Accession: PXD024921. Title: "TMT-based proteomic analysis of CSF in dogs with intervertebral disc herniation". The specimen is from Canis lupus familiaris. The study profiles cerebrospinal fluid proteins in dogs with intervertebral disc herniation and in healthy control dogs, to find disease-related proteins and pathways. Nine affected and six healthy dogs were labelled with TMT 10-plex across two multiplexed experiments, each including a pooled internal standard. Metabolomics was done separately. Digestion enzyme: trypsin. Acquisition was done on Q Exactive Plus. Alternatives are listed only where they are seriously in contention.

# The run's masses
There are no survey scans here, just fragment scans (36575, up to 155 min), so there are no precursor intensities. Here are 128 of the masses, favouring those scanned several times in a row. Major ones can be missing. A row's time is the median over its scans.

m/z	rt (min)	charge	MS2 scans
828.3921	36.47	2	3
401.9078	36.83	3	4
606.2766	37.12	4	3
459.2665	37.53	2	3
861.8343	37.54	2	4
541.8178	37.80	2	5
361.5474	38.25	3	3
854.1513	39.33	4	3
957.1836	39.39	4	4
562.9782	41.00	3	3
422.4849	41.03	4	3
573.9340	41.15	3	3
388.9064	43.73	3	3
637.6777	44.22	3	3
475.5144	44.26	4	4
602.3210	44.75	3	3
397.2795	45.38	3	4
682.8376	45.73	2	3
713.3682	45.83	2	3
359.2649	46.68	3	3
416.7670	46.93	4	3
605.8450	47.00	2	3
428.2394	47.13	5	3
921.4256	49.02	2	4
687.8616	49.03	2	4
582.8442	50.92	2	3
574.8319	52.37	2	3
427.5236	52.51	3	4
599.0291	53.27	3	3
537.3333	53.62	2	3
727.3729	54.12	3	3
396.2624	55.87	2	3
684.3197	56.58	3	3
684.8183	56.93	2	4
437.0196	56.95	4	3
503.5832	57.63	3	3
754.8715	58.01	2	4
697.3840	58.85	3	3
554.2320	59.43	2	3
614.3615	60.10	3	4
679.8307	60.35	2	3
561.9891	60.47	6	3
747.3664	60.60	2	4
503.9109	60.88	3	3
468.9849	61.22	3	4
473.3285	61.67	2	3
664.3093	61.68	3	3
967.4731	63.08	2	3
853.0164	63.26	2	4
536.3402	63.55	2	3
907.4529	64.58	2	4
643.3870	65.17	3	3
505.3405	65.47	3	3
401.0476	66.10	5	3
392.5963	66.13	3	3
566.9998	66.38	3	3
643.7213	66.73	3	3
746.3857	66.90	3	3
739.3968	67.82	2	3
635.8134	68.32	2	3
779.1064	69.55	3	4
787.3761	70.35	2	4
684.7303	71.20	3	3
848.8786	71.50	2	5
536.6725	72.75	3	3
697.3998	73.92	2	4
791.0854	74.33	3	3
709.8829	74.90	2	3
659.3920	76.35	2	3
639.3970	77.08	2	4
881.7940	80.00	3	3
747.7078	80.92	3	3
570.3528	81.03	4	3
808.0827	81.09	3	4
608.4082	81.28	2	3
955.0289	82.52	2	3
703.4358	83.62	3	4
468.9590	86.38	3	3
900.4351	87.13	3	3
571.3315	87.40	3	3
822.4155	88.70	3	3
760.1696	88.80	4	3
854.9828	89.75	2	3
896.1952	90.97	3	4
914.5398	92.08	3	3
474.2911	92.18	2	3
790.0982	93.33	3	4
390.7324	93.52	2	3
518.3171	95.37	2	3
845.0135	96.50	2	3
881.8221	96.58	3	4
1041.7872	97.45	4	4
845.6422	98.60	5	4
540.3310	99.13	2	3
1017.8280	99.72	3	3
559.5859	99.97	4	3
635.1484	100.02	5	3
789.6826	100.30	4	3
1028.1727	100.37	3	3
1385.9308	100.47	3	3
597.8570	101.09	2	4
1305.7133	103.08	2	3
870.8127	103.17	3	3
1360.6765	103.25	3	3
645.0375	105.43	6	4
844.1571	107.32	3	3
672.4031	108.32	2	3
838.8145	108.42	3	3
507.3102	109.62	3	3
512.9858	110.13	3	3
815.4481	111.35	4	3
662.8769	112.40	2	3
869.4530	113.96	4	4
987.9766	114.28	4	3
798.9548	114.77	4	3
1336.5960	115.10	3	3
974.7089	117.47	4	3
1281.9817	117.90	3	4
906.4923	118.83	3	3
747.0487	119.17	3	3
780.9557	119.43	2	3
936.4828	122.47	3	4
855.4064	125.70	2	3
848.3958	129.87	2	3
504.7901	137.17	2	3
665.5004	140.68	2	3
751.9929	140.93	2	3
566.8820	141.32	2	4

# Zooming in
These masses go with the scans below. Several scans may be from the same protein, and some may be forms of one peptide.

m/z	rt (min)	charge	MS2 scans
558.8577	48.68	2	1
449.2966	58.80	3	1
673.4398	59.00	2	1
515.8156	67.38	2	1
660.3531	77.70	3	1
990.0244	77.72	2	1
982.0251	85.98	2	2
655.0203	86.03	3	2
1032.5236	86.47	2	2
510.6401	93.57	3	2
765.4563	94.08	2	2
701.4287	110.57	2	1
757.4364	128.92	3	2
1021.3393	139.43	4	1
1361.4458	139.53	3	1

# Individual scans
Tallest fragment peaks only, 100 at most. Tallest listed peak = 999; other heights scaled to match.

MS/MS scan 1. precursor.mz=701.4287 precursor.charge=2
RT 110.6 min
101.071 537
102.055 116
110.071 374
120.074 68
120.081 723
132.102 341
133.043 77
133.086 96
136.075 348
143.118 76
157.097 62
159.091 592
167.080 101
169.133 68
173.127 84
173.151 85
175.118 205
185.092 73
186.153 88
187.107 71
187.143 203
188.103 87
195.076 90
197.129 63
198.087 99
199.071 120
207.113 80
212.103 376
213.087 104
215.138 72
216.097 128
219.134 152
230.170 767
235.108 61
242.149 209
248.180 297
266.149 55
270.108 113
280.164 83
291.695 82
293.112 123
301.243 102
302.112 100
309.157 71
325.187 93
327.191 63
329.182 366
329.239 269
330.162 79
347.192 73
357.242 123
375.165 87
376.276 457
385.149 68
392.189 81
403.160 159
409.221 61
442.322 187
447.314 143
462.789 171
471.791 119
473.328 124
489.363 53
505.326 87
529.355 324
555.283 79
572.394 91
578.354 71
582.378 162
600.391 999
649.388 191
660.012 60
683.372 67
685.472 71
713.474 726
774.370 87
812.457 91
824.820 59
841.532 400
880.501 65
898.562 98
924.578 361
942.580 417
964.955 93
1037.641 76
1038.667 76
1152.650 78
Explained peaks: y1 = 132.102 | y2 = 219.134 | y3 = 347.192 | b1 = 329.239 | b2 = 442.322 | b3 = 529.355 | b4 = 600.391 | b5 = 713.474 | b6 = 841.532 | b7 = 942.580 | y3-H2O = 329.182 | y3-NH3 = 330.162 | b4-H2O = 582.378 | b7-H2O = 924.578 | a1 = 301.243 | a4 = 572.394 | immonium Q = 101.071 | tag ion = 230.170
ID: [TMT6plex]-VLSALQTIQSL
Probability correct: 99%
Runners-up: none found
From: Angiotensinogen (AGT, A0A8C0NFU3)

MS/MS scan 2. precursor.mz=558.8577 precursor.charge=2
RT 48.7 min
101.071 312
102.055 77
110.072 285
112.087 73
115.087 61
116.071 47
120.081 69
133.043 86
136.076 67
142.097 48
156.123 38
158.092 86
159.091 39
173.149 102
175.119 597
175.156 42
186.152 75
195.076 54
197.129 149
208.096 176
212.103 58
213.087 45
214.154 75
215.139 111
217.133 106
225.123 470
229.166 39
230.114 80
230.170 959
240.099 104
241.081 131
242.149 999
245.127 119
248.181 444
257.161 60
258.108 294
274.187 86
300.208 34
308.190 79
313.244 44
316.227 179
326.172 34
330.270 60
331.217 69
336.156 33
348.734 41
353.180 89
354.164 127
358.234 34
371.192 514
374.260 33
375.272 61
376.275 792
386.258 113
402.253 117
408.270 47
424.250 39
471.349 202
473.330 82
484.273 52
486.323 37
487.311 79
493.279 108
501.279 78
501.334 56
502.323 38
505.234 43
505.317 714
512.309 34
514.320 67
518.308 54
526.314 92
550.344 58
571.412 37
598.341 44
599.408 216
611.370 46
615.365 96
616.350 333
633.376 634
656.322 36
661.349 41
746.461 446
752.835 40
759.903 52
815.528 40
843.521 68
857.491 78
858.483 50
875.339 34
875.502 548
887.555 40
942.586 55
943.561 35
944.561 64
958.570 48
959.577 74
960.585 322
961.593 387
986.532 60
Explained peaks: y1 = 175.119 | y2 = 274.187 | y4 = 518.308 | y6^2 = 502.323 | b2 = 471.349 | b3 = 599.408 | b4^2 = 348.734 | b5 = 843.521 | b6 = 942.586 | y1-NH3 = 158.092 | y2-NH3 = 257.161 | y4-NH3 = 501.279 | a3 = 571.412 | a5 = 815.528 | prec-NH3^2 = 550.344 | immonium Q = 101.071 | immonium R-NH3 = 112.087 | immonium F = 120.081 | tag ion = 230.170
ID: LK[TMT6plex]QPFVR
Probability correct: 70%
Runners-up: none found
From: Angiotensinogen (AGT, A0A8C0NFU3), if the peptide is right

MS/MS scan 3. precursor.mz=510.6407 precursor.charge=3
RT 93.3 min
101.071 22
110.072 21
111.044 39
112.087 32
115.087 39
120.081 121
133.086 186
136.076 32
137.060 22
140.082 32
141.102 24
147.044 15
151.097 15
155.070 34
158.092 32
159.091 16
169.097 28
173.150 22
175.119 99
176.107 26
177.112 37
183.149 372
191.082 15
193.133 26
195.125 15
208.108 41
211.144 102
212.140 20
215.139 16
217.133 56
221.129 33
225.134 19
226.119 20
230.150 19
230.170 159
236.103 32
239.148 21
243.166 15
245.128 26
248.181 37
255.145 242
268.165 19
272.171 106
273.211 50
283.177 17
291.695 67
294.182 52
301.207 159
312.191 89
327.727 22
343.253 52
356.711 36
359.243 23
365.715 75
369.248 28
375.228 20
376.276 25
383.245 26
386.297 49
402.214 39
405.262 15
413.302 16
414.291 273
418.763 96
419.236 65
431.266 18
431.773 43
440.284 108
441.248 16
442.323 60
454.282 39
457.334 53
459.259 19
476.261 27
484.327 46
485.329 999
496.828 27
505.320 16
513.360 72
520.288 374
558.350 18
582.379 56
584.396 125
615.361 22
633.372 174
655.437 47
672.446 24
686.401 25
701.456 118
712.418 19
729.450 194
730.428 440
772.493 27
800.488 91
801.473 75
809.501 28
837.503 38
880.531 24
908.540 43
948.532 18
Explained peaks: y1 = 175.119 | y2 = 272.171 | y3 = 419.236 | y4 = 520.288 | y5 = 633.372 | y6 = 730.428 | y6^2 = 365.715 | y8 = 948.532 | y11^2 = 615.361 | b1 = 301.207 | b2 = 414.291 | b3 = 485.329 | b4 = 582.379 | b5 = 729.450 | b6 = 800.488 | y1-NH3 = 158.092 | y2-NH3 = 255.145 | y3-NH3 = 402.214 | y6-H2O = 712.418 | y6-H2O^2 = 356.711 | a1 = 273.211 | a2 = 386.297 | a3 = 457.334 | a5 = 701.456 | a6 = 772.493 | int AP-CO = 141.102 | int AP = 169.097 | int PI-CO = 183.149 | int PI = 211.144 | int IT = 215.139 | int PF-CO = 217.133 | int PF = 245.128 | int PIT-H2O = 294.182 | int PIT = 312.191 | int PITF = 459.259 | immonium R-NH3 = 112.087 | immonium F = 120.081 | tag ion = 230.170
ID: [TMT6plex]-ALAPFAPITFPR
Probability correct: 99%
Runners-up: none found
From: Angiotensinogen (AGT, A0A8C0NFU3)

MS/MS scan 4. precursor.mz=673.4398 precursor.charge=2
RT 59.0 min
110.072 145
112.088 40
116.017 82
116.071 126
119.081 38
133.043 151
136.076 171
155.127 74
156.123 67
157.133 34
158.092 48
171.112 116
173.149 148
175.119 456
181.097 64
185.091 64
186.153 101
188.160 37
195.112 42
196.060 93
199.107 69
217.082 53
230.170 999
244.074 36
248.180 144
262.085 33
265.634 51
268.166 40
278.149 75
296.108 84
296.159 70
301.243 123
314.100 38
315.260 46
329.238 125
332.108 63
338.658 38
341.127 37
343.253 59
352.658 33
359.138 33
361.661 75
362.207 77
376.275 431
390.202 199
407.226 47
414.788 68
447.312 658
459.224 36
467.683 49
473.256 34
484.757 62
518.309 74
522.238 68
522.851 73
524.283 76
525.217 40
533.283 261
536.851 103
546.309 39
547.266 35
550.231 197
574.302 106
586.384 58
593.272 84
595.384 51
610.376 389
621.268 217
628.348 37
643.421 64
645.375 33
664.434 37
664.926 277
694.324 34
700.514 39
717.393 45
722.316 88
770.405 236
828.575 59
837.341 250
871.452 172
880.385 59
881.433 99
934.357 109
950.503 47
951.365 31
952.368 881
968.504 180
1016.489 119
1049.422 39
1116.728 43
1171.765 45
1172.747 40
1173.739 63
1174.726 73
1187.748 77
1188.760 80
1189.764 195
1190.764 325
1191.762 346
Explained peaks: y1 = 175.119 | y4 = 518.309 | b1 = 343.253 | b2 = 700.514 | b3 = 828.575 | b5^2 = 536.851 | b6 = 1171.765 | b6^2 = 586.384 | y1-NH3 = 158.092 | a1 = 315.260 | prec-H2O^2 = 664.434 | prec-NH3^2 = 664.926 | immonium R-NH3 = 112.088 | tag ion = 230.170
ID: [TMT6plex]-LK[TMT6plex]QPFVR
Probability correct: 90%
Runners-up: none found
From: Angiotensinogen (AGT, A0A8C0NFU3)
Likely also present: [TMT6plex]-C[Carbamidomethyl]C[Carbamidomethyl]ATDDPPTC[Carbamidomethyl]YAK[TMT6plex]/3 at m/z 672.98, with y1 = 376.275 | y2 = 447.312 | b2 = 550.231 | y3 = 610.376 | b3 = 621.268 | b4 = 722.316 | y4 = 770.405 | b5 = 837.341 | y5 = 871.452 | b6 = 952.368 | y6 = 968.504 | b7 = 1049.422

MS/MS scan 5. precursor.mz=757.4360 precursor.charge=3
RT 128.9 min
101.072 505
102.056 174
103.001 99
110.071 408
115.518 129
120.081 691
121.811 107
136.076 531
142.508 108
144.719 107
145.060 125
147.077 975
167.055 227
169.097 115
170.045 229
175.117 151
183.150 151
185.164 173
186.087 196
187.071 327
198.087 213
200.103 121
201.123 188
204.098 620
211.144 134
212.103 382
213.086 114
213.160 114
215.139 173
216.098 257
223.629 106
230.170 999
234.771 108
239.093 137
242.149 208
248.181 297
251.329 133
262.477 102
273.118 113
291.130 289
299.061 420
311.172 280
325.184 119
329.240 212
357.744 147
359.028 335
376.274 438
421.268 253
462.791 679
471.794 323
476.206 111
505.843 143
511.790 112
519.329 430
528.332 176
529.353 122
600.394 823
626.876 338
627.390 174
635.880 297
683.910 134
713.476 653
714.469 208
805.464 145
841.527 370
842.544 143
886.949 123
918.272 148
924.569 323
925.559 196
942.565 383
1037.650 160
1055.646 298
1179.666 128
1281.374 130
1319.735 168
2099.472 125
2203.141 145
Against scan 1, the neutral mass is about 868.44 Da heavier. The peaks in common include scan 1's b1, b3, b4, b5, b6 and b7.
Explained peaks: y1 = 147.077 | y2 = 204.098 | y3 = 291.130 | y6 = 476.206 | b1 = 329.240 | b3 = 529.353 | b4 = 600.394 | b5 = 713.476 | b6 = 841.527 | b7 = 942.565 | b8 = 1055.646 | y2-H2O = 186.087 | y2-NH3 = 187.071 | y3-H2O = 273.118 | b7-H2O = 924.569 | b7-NH3 = 925.559 | b8-H2O = 1037.650 | int GAS-H2O = 198.087 | int GAS = 216.098 | immonium Q = 101.072 | tag ion = 230.170
ID: [TMT6plex]-VLSALQTIQSLLVAQGGASGQ
Probability correct: 99%
Runners-up: none found
From: Angiotensinogen (AGT, A0A8C0NFU3)

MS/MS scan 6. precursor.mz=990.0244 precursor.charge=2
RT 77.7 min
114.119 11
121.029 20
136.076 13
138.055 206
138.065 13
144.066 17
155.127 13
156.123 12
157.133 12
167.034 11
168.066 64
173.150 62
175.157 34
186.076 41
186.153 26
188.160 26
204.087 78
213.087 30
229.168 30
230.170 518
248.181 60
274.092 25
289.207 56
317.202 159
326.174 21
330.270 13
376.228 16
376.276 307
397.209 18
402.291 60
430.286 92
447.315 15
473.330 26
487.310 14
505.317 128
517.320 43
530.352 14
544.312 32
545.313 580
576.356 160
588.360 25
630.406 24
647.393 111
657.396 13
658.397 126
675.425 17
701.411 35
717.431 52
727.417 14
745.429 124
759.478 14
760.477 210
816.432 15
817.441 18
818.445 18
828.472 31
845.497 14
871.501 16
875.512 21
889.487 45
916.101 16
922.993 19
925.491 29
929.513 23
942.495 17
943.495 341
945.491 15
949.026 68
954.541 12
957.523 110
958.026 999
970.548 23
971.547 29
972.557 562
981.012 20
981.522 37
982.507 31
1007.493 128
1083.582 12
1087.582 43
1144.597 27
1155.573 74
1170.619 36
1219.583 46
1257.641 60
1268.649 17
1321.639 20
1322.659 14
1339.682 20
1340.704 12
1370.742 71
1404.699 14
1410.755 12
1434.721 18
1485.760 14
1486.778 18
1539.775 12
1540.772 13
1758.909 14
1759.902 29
Explained peaks: y1 = 376.276 | y2 = 505.317 | y3 = 576.356 | y4 = 647.393 | y5 = 760.477 | y6 = 875.512 | y7 = 972.557 | y8 = 1087.582 | y10 = 1321.639 | b1 = 317.202 | b2 = 430.286 | b3 = 545.313 | b4 = 658.397 | b5 = 745.429 | b7 = 1007.493 | y2-H2O = 487.310 | y7-H2O = 954.541 | y9-CH4SO = 1170.619 | y11-CH4SO = 1370.742 | y12-CH4SO = 1485.760 | b5-H2O = 727.417 | b6-CH4SO = 828.472 | b7-CH4SO = 943.495 | b9-CH4SO = 1155.573 | b10-CH4SO = 1268.649 | b13-CH4SO = 1539.775 | a1 = 289.207 | a2 = 402.291 | a3 = 517.320 | a4 = 630.406 | a5 = 717.431 | prec-CH4SO^2 = 958.026 | prec-H2O^2 = 981.012 | int DP = 213.087 | int PDLA = 397.209 | tag ion = 230.170 | prec-H2O^2 M+1 = 981.522 | b13-CH4SO M+1 = 1540.772
ID: [TMT6plex]-SLDLSM[Oxidation]DPDLAAEK[TMT6plex]
Probability correct: 99%
Runners-up: none found
From: Angiotensinogen (AGT, A0A8C0NFU3)

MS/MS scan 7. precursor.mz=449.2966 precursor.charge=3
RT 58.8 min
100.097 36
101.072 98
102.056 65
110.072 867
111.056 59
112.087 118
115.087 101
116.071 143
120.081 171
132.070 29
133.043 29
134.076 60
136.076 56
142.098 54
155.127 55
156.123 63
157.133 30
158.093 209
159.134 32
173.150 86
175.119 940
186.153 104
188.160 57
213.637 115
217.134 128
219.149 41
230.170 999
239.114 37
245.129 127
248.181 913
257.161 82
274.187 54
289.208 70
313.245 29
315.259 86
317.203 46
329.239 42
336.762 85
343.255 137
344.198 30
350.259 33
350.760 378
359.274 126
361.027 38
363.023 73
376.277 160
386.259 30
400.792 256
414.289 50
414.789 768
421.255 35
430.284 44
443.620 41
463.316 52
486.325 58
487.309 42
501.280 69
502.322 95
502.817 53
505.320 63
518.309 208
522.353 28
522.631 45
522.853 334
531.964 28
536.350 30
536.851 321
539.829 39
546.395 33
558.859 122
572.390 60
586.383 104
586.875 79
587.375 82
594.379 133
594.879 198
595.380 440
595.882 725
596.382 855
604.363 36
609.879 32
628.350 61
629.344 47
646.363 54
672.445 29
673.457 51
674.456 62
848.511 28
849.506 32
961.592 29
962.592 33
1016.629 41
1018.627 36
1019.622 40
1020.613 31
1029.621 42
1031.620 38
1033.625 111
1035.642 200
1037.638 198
Same neutral mass as scan 4, in a different charge state and at about the same time. Recurring here: that scan's b1, b5^2, b6^2, y1 and y4.
Explained peaks: y1 = 175.119 | y2 = 274.187 | y3 = 421.255 | y4 = 518.309 | y5 = 646.363 | y6^2 = 502.322 | b1 = 343.255 | b2^2 = 350.760 | b3^2 = 414.789 | b4^2 = 463.316 | b5^2 = 536.851 | b6^2 = 586.383 | y1-NH3 = 158.093 | y2-NH3 = 257.161 | y4-NH3 = 501.280 | y5-NH3 = 629.344 | a1 = 315.259 | prec-NH3^3 = 443.620 | int PFV = 344.198 | immonium Q = 101.072 | immonium R-NH3 = 112.087 | immonium F = 120.081 | tag ion = 230.170
ID: [TMT6plex]-LK[TMT6plex]QPFVR
Probability correct: 99%
Runners-up: none found
From: Angiotensinogen (AGT, A0A8C0NFU3)

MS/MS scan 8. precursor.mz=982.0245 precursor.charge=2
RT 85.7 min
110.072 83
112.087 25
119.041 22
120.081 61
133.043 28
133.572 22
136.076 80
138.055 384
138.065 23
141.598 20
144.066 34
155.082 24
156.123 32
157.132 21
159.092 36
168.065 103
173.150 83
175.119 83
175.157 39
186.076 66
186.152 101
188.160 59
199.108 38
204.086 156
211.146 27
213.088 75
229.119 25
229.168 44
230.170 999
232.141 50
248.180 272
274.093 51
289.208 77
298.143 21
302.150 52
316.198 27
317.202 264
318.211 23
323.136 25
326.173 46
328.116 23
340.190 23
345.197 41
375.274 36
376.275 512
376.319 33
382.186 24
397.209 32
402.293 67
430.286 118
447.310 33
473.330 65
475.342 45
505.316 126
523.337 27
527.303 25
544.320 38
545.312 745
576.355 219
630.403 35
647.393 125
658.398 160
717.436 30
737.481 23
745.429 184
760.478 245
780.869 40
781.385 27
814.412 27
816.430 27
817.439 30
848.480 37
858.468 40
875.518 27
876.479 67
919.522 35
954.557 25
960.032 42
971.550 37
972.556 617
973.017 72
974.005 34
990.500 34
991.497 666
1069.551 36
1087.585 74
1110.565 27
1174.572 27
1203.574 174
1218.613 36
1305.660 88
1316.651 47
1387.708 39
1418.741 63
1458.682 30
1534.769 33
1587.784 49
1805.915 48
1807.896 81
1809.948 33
Relative to scan 6, the neutral mass is about 16.00 Da lighter. Shared peaks include that scan's b5, y1, y2, y3, y4, y5, y7 and y8. Shifted by that mass: scan 6's b7 to 991.497, y10 to 1305.660.
Explained peaks: y1 = 376.275 | y2 = 505.316 | y3 = 576.355 | y4 = 647.393 | y5 = 760.478 | y7 = 972.556 | y8 = 1087.585 | y9 = 1218.613 | y10 = 1305.660 | y11 = 1418.741 | b1 = 317.202 | b2 = 430.286 | b3 = 545.312 | b4 = 658.398 | b5 = 745.429 | b6 = 876.479 | b7 = 991.497 | b9 = 1203.574 | b10 = 1316.651 | b11 = 1387.708 | b13 = 1587.784 | b3-H2O = 527.303 | b6-H2O = 858.468 | a1 = 289.208 | a2 = 402.293 | a4 = 630.403 | a5 = 717.436 | a6 = 848.480 | prec-H2O^2 = 973.017 | int DP = 213.088 | int LD = 229.119 | int PDL = 326.173 | int DPD = 328.116 | int PDLA = 397.209 | tag ion = 230.170
ID: [TMT6plex]-SLDLSMDPDLAAEK[TMT6plex]
Probability correct: 99%
Runners-up: none found
From: Angiotensinogen (AGT, A0A8C0NFU3)

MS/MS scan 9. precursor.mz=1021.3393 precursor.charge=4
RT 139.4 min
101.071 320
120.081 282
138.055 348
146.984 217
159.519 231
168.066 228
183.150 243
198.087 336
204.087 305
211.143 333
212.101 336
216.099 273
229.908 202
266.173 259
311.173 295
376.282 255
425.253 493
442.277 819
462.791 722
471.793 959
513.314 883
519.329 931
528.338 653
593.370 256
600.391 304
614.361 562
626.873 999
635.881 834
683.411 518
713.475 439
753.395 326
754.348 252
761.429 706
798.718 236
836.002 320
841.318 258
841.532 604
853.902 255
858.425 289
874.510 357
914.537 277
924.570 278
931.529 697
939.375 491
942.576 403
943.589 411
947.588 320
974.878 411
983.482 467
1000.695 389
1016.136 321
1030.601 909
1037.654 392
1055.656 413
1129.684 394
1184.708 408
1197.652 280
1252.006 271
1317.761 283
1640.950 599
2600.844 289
Explained peaks: y4 = 442.277 | y5 = 513.314 | y6 = 614.361 | y7 = 761.429 | y8 = 874.510 | y9 = 931.529 | y10 = 1030.601 | y11 = 1129.684 | y13 = 1317.761 | y16 = 1640.950 | b4 = 600.391 | b5 = 713.475 | b6 = 841.532 | b7 = 942.576 | b8 = 1055.656 | y4-NH3 = 425.253 | b7-H2O = 924.570 | b8-H2O = 1037.654 | int GAS-H2O = 198.087 | int GAS = 216.099 | immonium Q = 101.071 | immonium F = 120.081
ID: [TMT6plex]-VLSALQTIQSLLVAQGGASGQSTPLLSTVVGLFTAPGLR picked at isotope +2
Probability correct: 85%
Runners-up: none found
From: Angiotensinogen (AGT, A0A8C0NFU3)

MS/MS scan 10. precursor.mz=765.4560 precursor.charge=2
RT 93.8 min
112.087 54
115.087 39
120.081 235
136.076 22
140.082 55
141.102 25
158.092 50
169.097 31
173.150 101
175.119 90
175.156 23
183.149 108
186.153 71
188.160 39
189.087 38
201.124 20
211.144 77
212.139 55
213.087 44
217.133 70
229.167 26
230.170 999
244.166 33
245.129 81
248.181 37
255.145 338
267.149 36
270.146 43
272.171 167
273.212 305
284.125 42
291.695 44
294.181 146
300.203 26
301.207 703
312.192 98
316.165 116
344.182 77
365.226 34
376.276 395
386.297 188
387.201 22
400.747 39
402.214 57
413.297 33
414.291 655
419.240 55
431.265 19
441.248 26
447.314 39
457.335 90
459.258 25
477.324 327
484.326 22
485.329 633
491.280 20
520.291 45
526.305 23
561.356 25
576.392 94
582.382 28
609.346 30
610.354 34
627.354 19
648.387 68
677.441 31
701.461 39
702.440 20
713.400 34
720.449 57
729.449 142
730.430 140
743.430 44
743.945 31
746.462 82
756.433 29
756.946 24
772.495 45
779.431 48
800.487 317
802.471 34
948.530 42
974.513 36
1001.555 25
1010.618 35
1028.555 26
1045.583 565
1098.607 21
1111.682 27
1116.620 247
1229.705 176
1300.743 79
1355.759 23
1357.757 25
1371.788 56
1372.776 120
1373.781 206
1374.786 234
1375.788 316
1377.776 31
Same neutral mass as scan 3, at another charge. Shared peaks include scan 3's b5, b6, y1, y2, y3, y4, y6 and y8.
Explained peaks: y1 = 175.119 | y2 = 272.171 | y3 = 419.240 | y4 = 520.291 | y6 = 730.430 | y8 = 948.530 | y9 = 1045.583 | y10 = 1116.620 | y11 = 1229.705 | b1 = 301.207 | b2 = 414.291 | b3 = 485.329 | b4 = 582.382 | b5 = 729.449 | b6 = 800.487 | b8 = 1010.618 | b9 = 1111.682 | y1-NH3 = 158.092 | y2-NH3 = 255.145 | y3-NH3 = 402.214 | y6-NH3 = 713.400 | y9-NH3 = 1028.555 | y10-H2O = 1098.607 | a1 = 273.212 | a2 = 386.297 | a3 = 457.335 | a6 = 772.495 | prec-NH3^2 = 756.946 | int AP-CO = 141.102 | int AP = 169.097 | int PI-CO = 183.149 | int PI = 211.144 | int PF-CO = 217.133 | int PF = 245.129 | int PIT-H2O = 294.181 | int PIT = 312.192 | int APF = 316.165 | int APFA = 387.201 | int PITF = 459.258 | int PFAPI = 526.305 | int PFAPIT = 627.354 | immonium R-NH3 = 112.087 | immonium F = 120.081 | tag ion = 230.170
ID: [TMT6plex]-ALAPFAPITFPR
Probability correct: 99%
Runners-up: none found
From: Angiotensinogen (AGT, A0A8C0NFU3)

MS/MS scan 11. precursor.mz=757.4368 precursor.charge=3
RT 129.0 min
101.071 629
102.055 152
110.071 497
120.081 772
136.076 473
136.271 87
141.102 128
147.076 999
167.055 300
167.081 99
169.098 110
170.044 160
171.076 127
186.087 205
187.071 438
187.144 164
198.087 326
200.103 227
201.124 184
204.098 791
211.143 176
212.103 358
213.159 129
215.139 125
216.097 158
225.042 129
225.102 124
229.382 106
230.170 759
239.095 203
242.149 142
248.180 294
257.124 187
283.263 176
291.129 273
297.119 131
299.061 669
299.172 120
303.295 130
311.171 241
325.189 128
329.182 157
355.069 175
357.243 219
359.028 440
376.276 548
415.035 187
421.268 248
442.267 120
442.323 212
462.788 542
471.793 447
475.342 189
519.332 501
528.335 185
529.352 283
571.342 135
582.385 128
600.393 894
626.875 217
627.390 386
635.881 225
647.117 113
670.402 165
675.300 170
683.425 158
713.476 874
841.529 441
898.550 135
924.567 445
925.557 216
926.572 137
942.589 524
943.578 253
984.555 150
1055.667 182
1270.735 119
Same precursor as scan 5 and at about the same time. The peaks in common include scan 5's b3, b4, b5, b6, b8, y1, y2 and y3.
Explained peaks: y1 = 147.076 | y2 = 204.098 | y3 = 291.129 | y8 = 675.300 | b2 = 442.323 | b3 = 529.352 | b4 = 600.393 | b5 = 713.476 | b6 = 841.529 | b7 = 942.589 | b8 = 1055.667 | y2-H2O = 186.087 | y2-NH3 = 187.071 | b4-H2O = 582.385 | b7-H2O = 924.567 | b7-NH3 = 925.557 | int GAS-H2O = 198.087 | int GAS = 216.097 | int AQG = 257.124 | int VAQ = 299.172 | int IQS-H2O = 311.171 | int IQS = 329.182 | int IQSL = 442.267 | immonium Q = 101.071 | tag ion = 230.170
ID: [TMT6plex]-VLSALQTIQSLLVAQGGASGQ
Probability correct: 99%
Runners-up: none found
From: Angiotensinogen (AGT, A0A8C0NFU3)

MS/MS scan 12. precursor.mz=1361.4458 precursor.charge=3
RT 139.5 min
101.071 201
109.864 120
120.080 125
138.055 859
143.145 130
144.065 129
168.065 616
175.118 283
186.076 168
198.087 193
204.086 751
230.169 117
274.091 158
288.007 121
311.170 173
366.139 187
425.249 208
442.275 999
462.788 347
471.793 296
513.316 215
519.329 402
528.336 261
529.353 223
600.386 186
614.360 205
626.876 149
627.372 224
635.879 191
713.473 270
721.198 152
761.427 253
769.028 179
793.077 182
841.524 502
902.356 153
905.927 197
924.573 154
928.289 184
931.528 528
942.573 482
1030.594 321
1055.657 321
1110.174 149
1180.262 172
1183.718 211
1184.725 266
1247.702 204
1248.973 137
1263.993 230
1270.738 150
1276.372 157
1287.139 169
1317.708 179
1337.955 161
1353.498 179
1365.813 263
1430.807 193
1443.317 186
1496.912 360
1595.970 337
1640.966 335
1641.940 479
Explained peaks: y1 = 175.118 | y4 = 442.275 | y5 = 513.316 | y6 = 614.360 | y7 = 761.427 | y9 = 931.528 | y10 = 1030.594 | y14 = 1430.807 | y16 = 1640.966 | b3 = 529.353 | b4 = 600.386 | b5 = 713.473 | b6 = 841.524 | b7 = 942.573 | b8 = 1055.657 | b9 = 1183.718 | b10 = 1270.738 | b12 = 1496.912 | b13 = 1595.970 | y4-NH3 = 425.249 | b7-H2O = 924.573 | b11-H2O = 1365.813 | immonium Q = 101.071 | immonium F = 120.080 | tag ion = 230.169 | b9 M+1 = 1184.725
ID: [TMT6plex]-VLSALQTIQSLLVAQGGASGQSTPLLSTVVGLFTAPGLR picked at isotope +2
Probability correct: 70%
Runners-up: [TMT6plex]-VLSALQTIQSLLVAQGGASGQ[Deamidated]STPLLSTVVGLFTAPGLR picked at isotope +1, 10%; [TMT6plex]-VLSALQTIQSLLVAQ[Deamidated]GGASGQSTPLLSTVVGLFTAPGLR picked at isotope +1, 10%
From: Angiotensinogen (AGT, A0A8C0NFU3)

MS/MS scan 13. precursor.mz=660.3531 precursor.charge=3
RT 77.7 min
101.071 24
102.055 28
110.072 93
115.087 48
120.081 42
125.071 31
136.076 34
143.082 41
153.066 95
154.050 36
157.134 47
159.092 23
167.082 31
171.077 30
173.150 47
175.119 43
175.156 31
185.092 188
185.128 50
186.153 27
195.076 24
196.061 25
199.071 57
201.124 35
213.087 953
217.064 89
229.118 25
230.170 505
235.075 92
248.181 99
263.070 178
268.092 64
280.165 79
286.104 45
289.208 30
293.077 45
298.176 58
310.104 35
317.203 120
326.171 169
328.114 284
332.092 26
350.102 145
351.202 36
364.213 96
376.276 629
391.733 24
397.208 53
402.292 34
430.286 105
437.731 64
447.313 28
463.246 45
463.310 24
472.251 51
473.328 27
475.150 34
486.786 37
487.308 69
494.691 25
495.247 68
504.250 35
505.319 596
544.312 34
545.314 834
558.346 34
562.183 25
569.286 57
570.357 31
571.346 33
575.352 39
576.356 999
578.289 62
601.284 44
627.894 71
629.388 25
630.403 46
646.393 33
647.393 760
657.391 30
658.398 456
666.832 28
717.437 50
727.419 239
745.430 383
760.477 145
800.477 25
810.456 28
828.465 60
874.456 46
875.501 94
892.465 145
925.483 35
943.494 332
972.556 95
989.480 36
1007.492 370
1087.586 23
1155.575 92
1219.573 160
Same neutral mass as scan 6, at another charge and at about the same time. The peaks in common include that scan's y1, y2, y3, y4, y5, y6, y7 and y8.
Explained peaks: y1 = 376.276 | y2 = 505.319 | y3 = 576.356 | y4 = 647.393 | y5 = 760.477 | y6 = 875.501 | y7 = 972.556 | y7^2 = 486.786 | y8 = 1087.586 | b1 = 317.203 | b2 = 430.286 | b3 = 545.314 | b4 = 658.398 | b5 = 745.430 | b6 = 892.465 | b7 = 1007.492 | b9 = 1219.573 | y2-H2O = 487.308 | y3-H2O = 558.346 | y3-NH3^2 = 280.165 | y4-H2O = 629.388 | b5-H2O = 727.419 | b6-CH4SO = 828.465 | b6-H2O = 874.456 | b7-CH4SO = 943.494 | b7-H2O = 989.480 | b9-CH4SO = 1155.575 | a1 = 289.208 | a2 = 402.292 | a4 = 630.403 | a5 = 717.437 | int AA-CO = 115.087 | int AA = 143.082 | int LA-CO = 157.134 | int DP-CO = 185.092 | int LA = 185.128 | int LS = 201.124 | int DP = 213.087 | int SM[Oxidation]-H2O = 217.064 | int LD = 229.118 | int SM[Oxidation] = 235.075 | int M[Oxidation]D = 263.070 | int PDL = 326.171 | int DPD = 328.114 | int SM[Oxidation]D-H2O = 332.092 | int SM[Oxidation]D = 350.102 | int PDLA = 397.208 | int M[Oxidation]DPD = 475.150 | immonium E = 102.055 | tag ion = 230.170
ID: [TMT6plex]-SLDLSM[Oxidation]DPDLAAEK[TMT6plex]
Probability correct: 99%
Runners-up: none found
From: Angiotensinogen (AGT, A0A8C0NFU3)

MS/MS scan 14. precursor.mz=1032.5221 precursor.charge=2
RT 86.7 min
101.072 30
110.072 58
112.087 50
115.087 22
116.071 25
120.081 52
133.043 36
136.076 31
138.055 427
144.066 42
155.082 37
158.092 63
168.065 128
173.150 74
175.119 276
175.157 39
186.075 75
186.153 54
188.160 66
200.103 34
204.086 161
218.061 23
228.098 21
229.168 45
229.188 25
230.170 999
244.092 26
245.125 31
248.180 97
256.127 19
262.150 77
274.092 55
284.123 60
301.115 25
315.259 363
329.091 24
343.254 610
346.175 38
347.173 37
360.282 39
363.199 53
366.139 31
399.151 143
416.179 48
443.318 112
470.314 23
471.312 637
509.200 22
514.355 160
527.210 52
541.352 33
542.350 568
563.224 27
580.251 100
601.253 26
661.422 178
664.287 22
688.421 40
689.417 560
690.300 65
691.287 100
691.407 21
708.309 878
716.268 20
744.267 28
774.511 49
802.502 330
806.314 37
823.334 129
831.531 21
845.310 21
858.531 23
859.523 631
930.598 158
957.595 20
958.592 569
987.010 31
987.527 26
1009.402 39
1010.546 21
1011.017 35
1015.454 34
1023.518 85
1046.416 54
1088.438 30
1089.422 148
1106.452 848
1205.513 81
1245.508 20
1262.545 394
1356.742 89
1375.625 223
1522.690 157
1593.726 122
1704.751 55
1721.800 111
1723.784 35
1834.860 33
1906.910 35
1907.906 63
Explained peaks: y1 = 175.119 | y2 = 262.150 | y3 = 363.199 | y5 = 580.251 | y6 = 708.309 | y7 = 823.334 | y9 = 1009.402 | y10 = 1106.452 | y11 = 1205.513 | y12 = 1262.545 | y13 = 1375.625 | y14 = 1522.690 | y15 = 1593.726 | y16 = 1721.800 | b1 = 343.254 | b2 = 471.312 | b3 = 542.350 | b4 = 689.417 | b5 = 802.502 | b6 = 859.523 | b7 = 958.592 | b11 = 1356.742 | y1-NH3 = 158.092 | y2-NH3 = 245.125 | y3-NH3 = 346.175 | y5-NH3 = 563.224 | y6-H2O = 690.300 | y6-NH3 = 691.287 | y7-NH3 = 806.314 | y10-H2O = 1088.438 | y10-NH3 = 1089.422 | y12-NH3 = 1245.508 | y16-NH3 = 1704.751 | a1 = 315.259 | a2 = 443.318 | a3 = 514.355 | a4 = 661.422 | a5 = 774.511 | a6 = 831.531 | a7 = 930.598 | prec-H2O^2 = 1023.518 | int PG = 155.082 | int QA = 200.103 | int GC[Carbamidomethyl] = 218.061 | int DQ = 244.092 | int PGE = 284.123 | int DQG = 301.115 | int QAF = 347.173 | int PGED = 399.151 | int PGEDQ = 527.210 | immonium Q = 101.072 | immonium R-NH3 = 112.087 | immonium F = 120.081 | immonium C(cam) = 133.043 | tag ion = 230.170
ID: [TMT6plex]-LQAFLGVPGEDQGC[Carbamidomethyl]TSR
Probability correct: 99%
Runners-up: none found
From: Angiotensinogen (AGT, A0A8C0NFU3)

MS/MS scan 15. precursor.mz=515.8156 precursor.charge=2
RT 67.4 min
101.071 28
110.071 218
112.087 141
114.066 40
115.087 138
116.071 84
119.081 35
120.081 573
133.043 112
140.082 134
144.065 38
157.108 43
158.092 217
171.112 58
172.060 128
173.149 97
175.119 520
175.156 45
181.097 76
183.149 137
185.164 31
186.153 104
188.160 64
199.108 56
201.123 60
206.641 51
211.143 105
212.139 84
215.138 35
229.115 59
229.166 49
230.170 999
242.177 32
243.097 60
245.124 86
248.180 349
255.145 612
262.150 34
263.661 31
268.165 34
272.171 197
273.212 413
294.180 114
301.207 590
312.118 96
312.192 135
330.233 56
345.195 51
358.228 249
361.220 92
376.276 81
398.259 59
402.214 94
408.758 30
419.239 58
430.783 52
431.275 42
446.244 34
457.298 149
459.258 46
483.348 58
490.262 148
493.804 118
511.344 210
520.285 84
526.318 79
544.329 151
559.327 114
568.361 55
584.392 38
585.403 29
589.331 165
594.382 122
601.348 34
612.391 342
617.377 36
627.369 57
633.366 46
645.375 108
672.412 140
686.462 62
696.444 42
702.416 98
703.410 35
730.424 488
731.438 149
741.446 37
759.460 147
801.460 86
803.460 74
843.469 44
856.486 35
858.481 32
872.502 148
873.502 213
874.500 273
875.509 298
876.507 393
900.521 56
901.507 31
Against scan 10, the neutral mass is about 499.28 Da lighter. Recurring here: scan 10's b1, y1, y2, y3, y4 and y6. Shifted by that mass: scan 10's b8 to 511.344 (b3 here), b9 to 612.391 (b4 here).
Explained peaks: y1 = 175.119 | y2 = 272.171 | y3 = 419.239 | y4 = 520.285 | y5 = 633.366 | y6 = 730.424 | b1 = 301.207 | b2 = 398.259 | b3 = 511.344 | b4 = 612.391 | b5 = 759.460 | y1-H2O = 157.108 | y1-NH3 = 158.092 | y2-NH3 = 255.145 | y3-NH3 = 402.214 | b4-H2O = 594.382 | b5-H2O = 741.446 | a1 = 273.212 | a3 = 483.348 | int PIT-H2O = 294.180 | int PIT = 312.192 | int PITF = 459.258 | immonium R-NH3 = 112.087 | immonium F = 120.081 | tag ion = 230.170
ID: [TMT6plex]-APITFPR
Probability correct: 99%
Runners-up: none found
From: Angiotensinogen (AGT, A0A8C0NFU3)

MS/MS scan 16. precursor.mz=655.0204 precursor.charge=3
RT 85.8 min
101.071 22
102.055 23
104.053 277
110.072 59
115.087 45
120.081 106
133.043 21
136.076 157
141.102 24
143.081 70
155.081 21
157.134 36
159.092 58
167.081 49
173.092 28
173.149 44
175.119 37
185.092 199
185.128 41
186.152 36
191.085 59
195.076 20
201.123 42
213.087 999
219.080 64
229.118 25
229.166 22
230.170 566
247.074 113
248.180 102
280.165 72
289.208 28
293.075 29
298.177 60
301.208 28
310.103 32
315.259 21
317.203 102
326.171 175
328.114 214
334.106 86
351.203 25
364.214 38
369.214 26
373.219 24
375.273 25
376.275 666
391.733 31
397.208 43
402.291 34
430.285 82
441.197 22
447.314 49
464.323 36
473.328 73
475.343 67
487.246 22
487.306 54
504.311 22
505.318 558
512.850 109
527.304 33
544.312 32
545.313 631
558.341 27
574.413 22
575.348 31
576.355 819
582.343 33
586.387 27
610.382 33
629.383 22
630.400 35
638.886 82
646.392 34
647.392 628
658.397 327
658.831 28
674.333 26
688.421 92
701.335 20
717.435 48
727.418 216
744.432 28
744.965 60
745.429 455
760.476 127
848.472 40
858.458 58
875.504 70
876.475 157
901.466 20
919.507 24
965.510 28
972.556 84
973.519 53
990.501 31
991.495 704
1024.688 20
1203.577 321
Same neutral mass as scan 8, at another charge and at about the same time. Recurring here: scan 8's b7, b9, y1, y2, y3, y4, y5 and y7.
Explained peaks: y1 = 376.275 | y2 = 505.318 | y3 = 576.355 | y4 = 647.392 | y5 = 760.476 | y6 = 875.504 | y7 = 972.556 | b1 = 317.203 | b2 = 430.285 | b3 = 545.313 | b4 = 658.397 | b5 = 745.429 | b6 = 876.475 | b7 = 991.495 | b9 = 1203.577 | y2-H2O = 487.306 | y3-H2O = 558.341 | y3-NH3^2 = 280.165 | y4-H2O = 629.383 | b3-H2O = 527.304 | b5-H2O = 727.418 | b6-H2O = 858.458 | a1 = 289.208 | a2 = 402.291 | a4 = 630.400 | a5 = 717.435 | a6 = 848.472 | int AA-CO = 115.087 | int AA = 143.081 | int LA-CO = 157.134 | int DP-CO = 185.092 | int LA = 185.128 | int SM-CO = 191.085 | int LS = 201.123 | int DP = 213.087 | int SM = 219.080 | int LD = 229.118 | int MD = 247.074 | int PDL = 326.171 | int DPD = 328.114 | int SMD = 334.106 | int PDLA = 397.208 | int DPDL = 441.197 | immonium E = 102.055 | immonium M = 104.053 | tag ion = 230.170
ID: [TMT6plex]-SLDLSMDPDLAAEK[TMT6plex]
Probability correct: 99%
Runners-up: none found
From: Angiotensinogen (AGT, A0A8C0NFU3)

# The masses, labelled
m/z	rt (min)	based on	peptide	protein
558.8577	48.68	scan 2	LK[TMT6plex]QPFVR (uncertain)	AGT, if the peptide is right
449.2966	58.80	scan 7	[TMT6plex]-LK[TMT6plex]QPFVR	AGT
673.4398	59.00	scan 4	[TMT6plex]-LK[TMT6plex]QPFVR	AGT
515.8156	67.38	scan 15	[TMT6plex]-APITFPR	AGT
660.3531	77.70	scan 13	[TMT6plex]-SLDLSM[Oxidation]DPDLAAEK[TMT6plex]	AGT
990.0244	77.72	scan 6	[TMT6plex]-SLDLSM[Oxidation]DPDLAAEK[TMT6plex]	AGT
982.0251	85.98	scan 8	[TMT6plex]-SLDLSMDPDLAAEK[TMT6plex]	AGT
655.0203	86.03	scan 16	[TMT6plex]-SLDLSMDPDLAAEK[TMT6plex]	AGT
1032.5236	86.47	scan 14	[TMT6plex]-LQAFLGVPGEDQGC[Carbamidomethyl]TSR	AGT
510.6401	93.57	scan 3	[TMT6plex]-ALAPFAPITFPR	AGT
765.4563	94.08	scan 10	[TMT6plex]-ALAPFAPITFPR	AGT
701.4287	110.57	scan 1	[TMT6plex]-VLSALQTIQSL	AGT
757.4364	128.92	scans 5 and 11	[TMT6plex]-VLSALQTIQSLLVAQGGASGQ	AGT
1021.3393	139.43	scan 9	[TMT6plex]-VLSALQTIQSLLVAQGGASGQSTPLLSTVVGLFTAPGLR picked at isotope +2	AGT
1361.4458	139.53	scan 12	[TMT6plex]-VLSALQTIQSLLVAQGGASGQSTPLLSTVVGLFTAPGLR picked at isotope +2 (uncertain)	AGT

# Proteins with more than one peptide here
- Scans 1, 3, 4, 5, 6, 7, 8, 9, 10, 11, 12, 13, 14, 15 and 16: 8 peptides of Angiotensinogen (AGT, A0A8C0NFU3). These scans cover residues 210-226 and 232-303 of its 539 residues. Scan 2 may belong here too.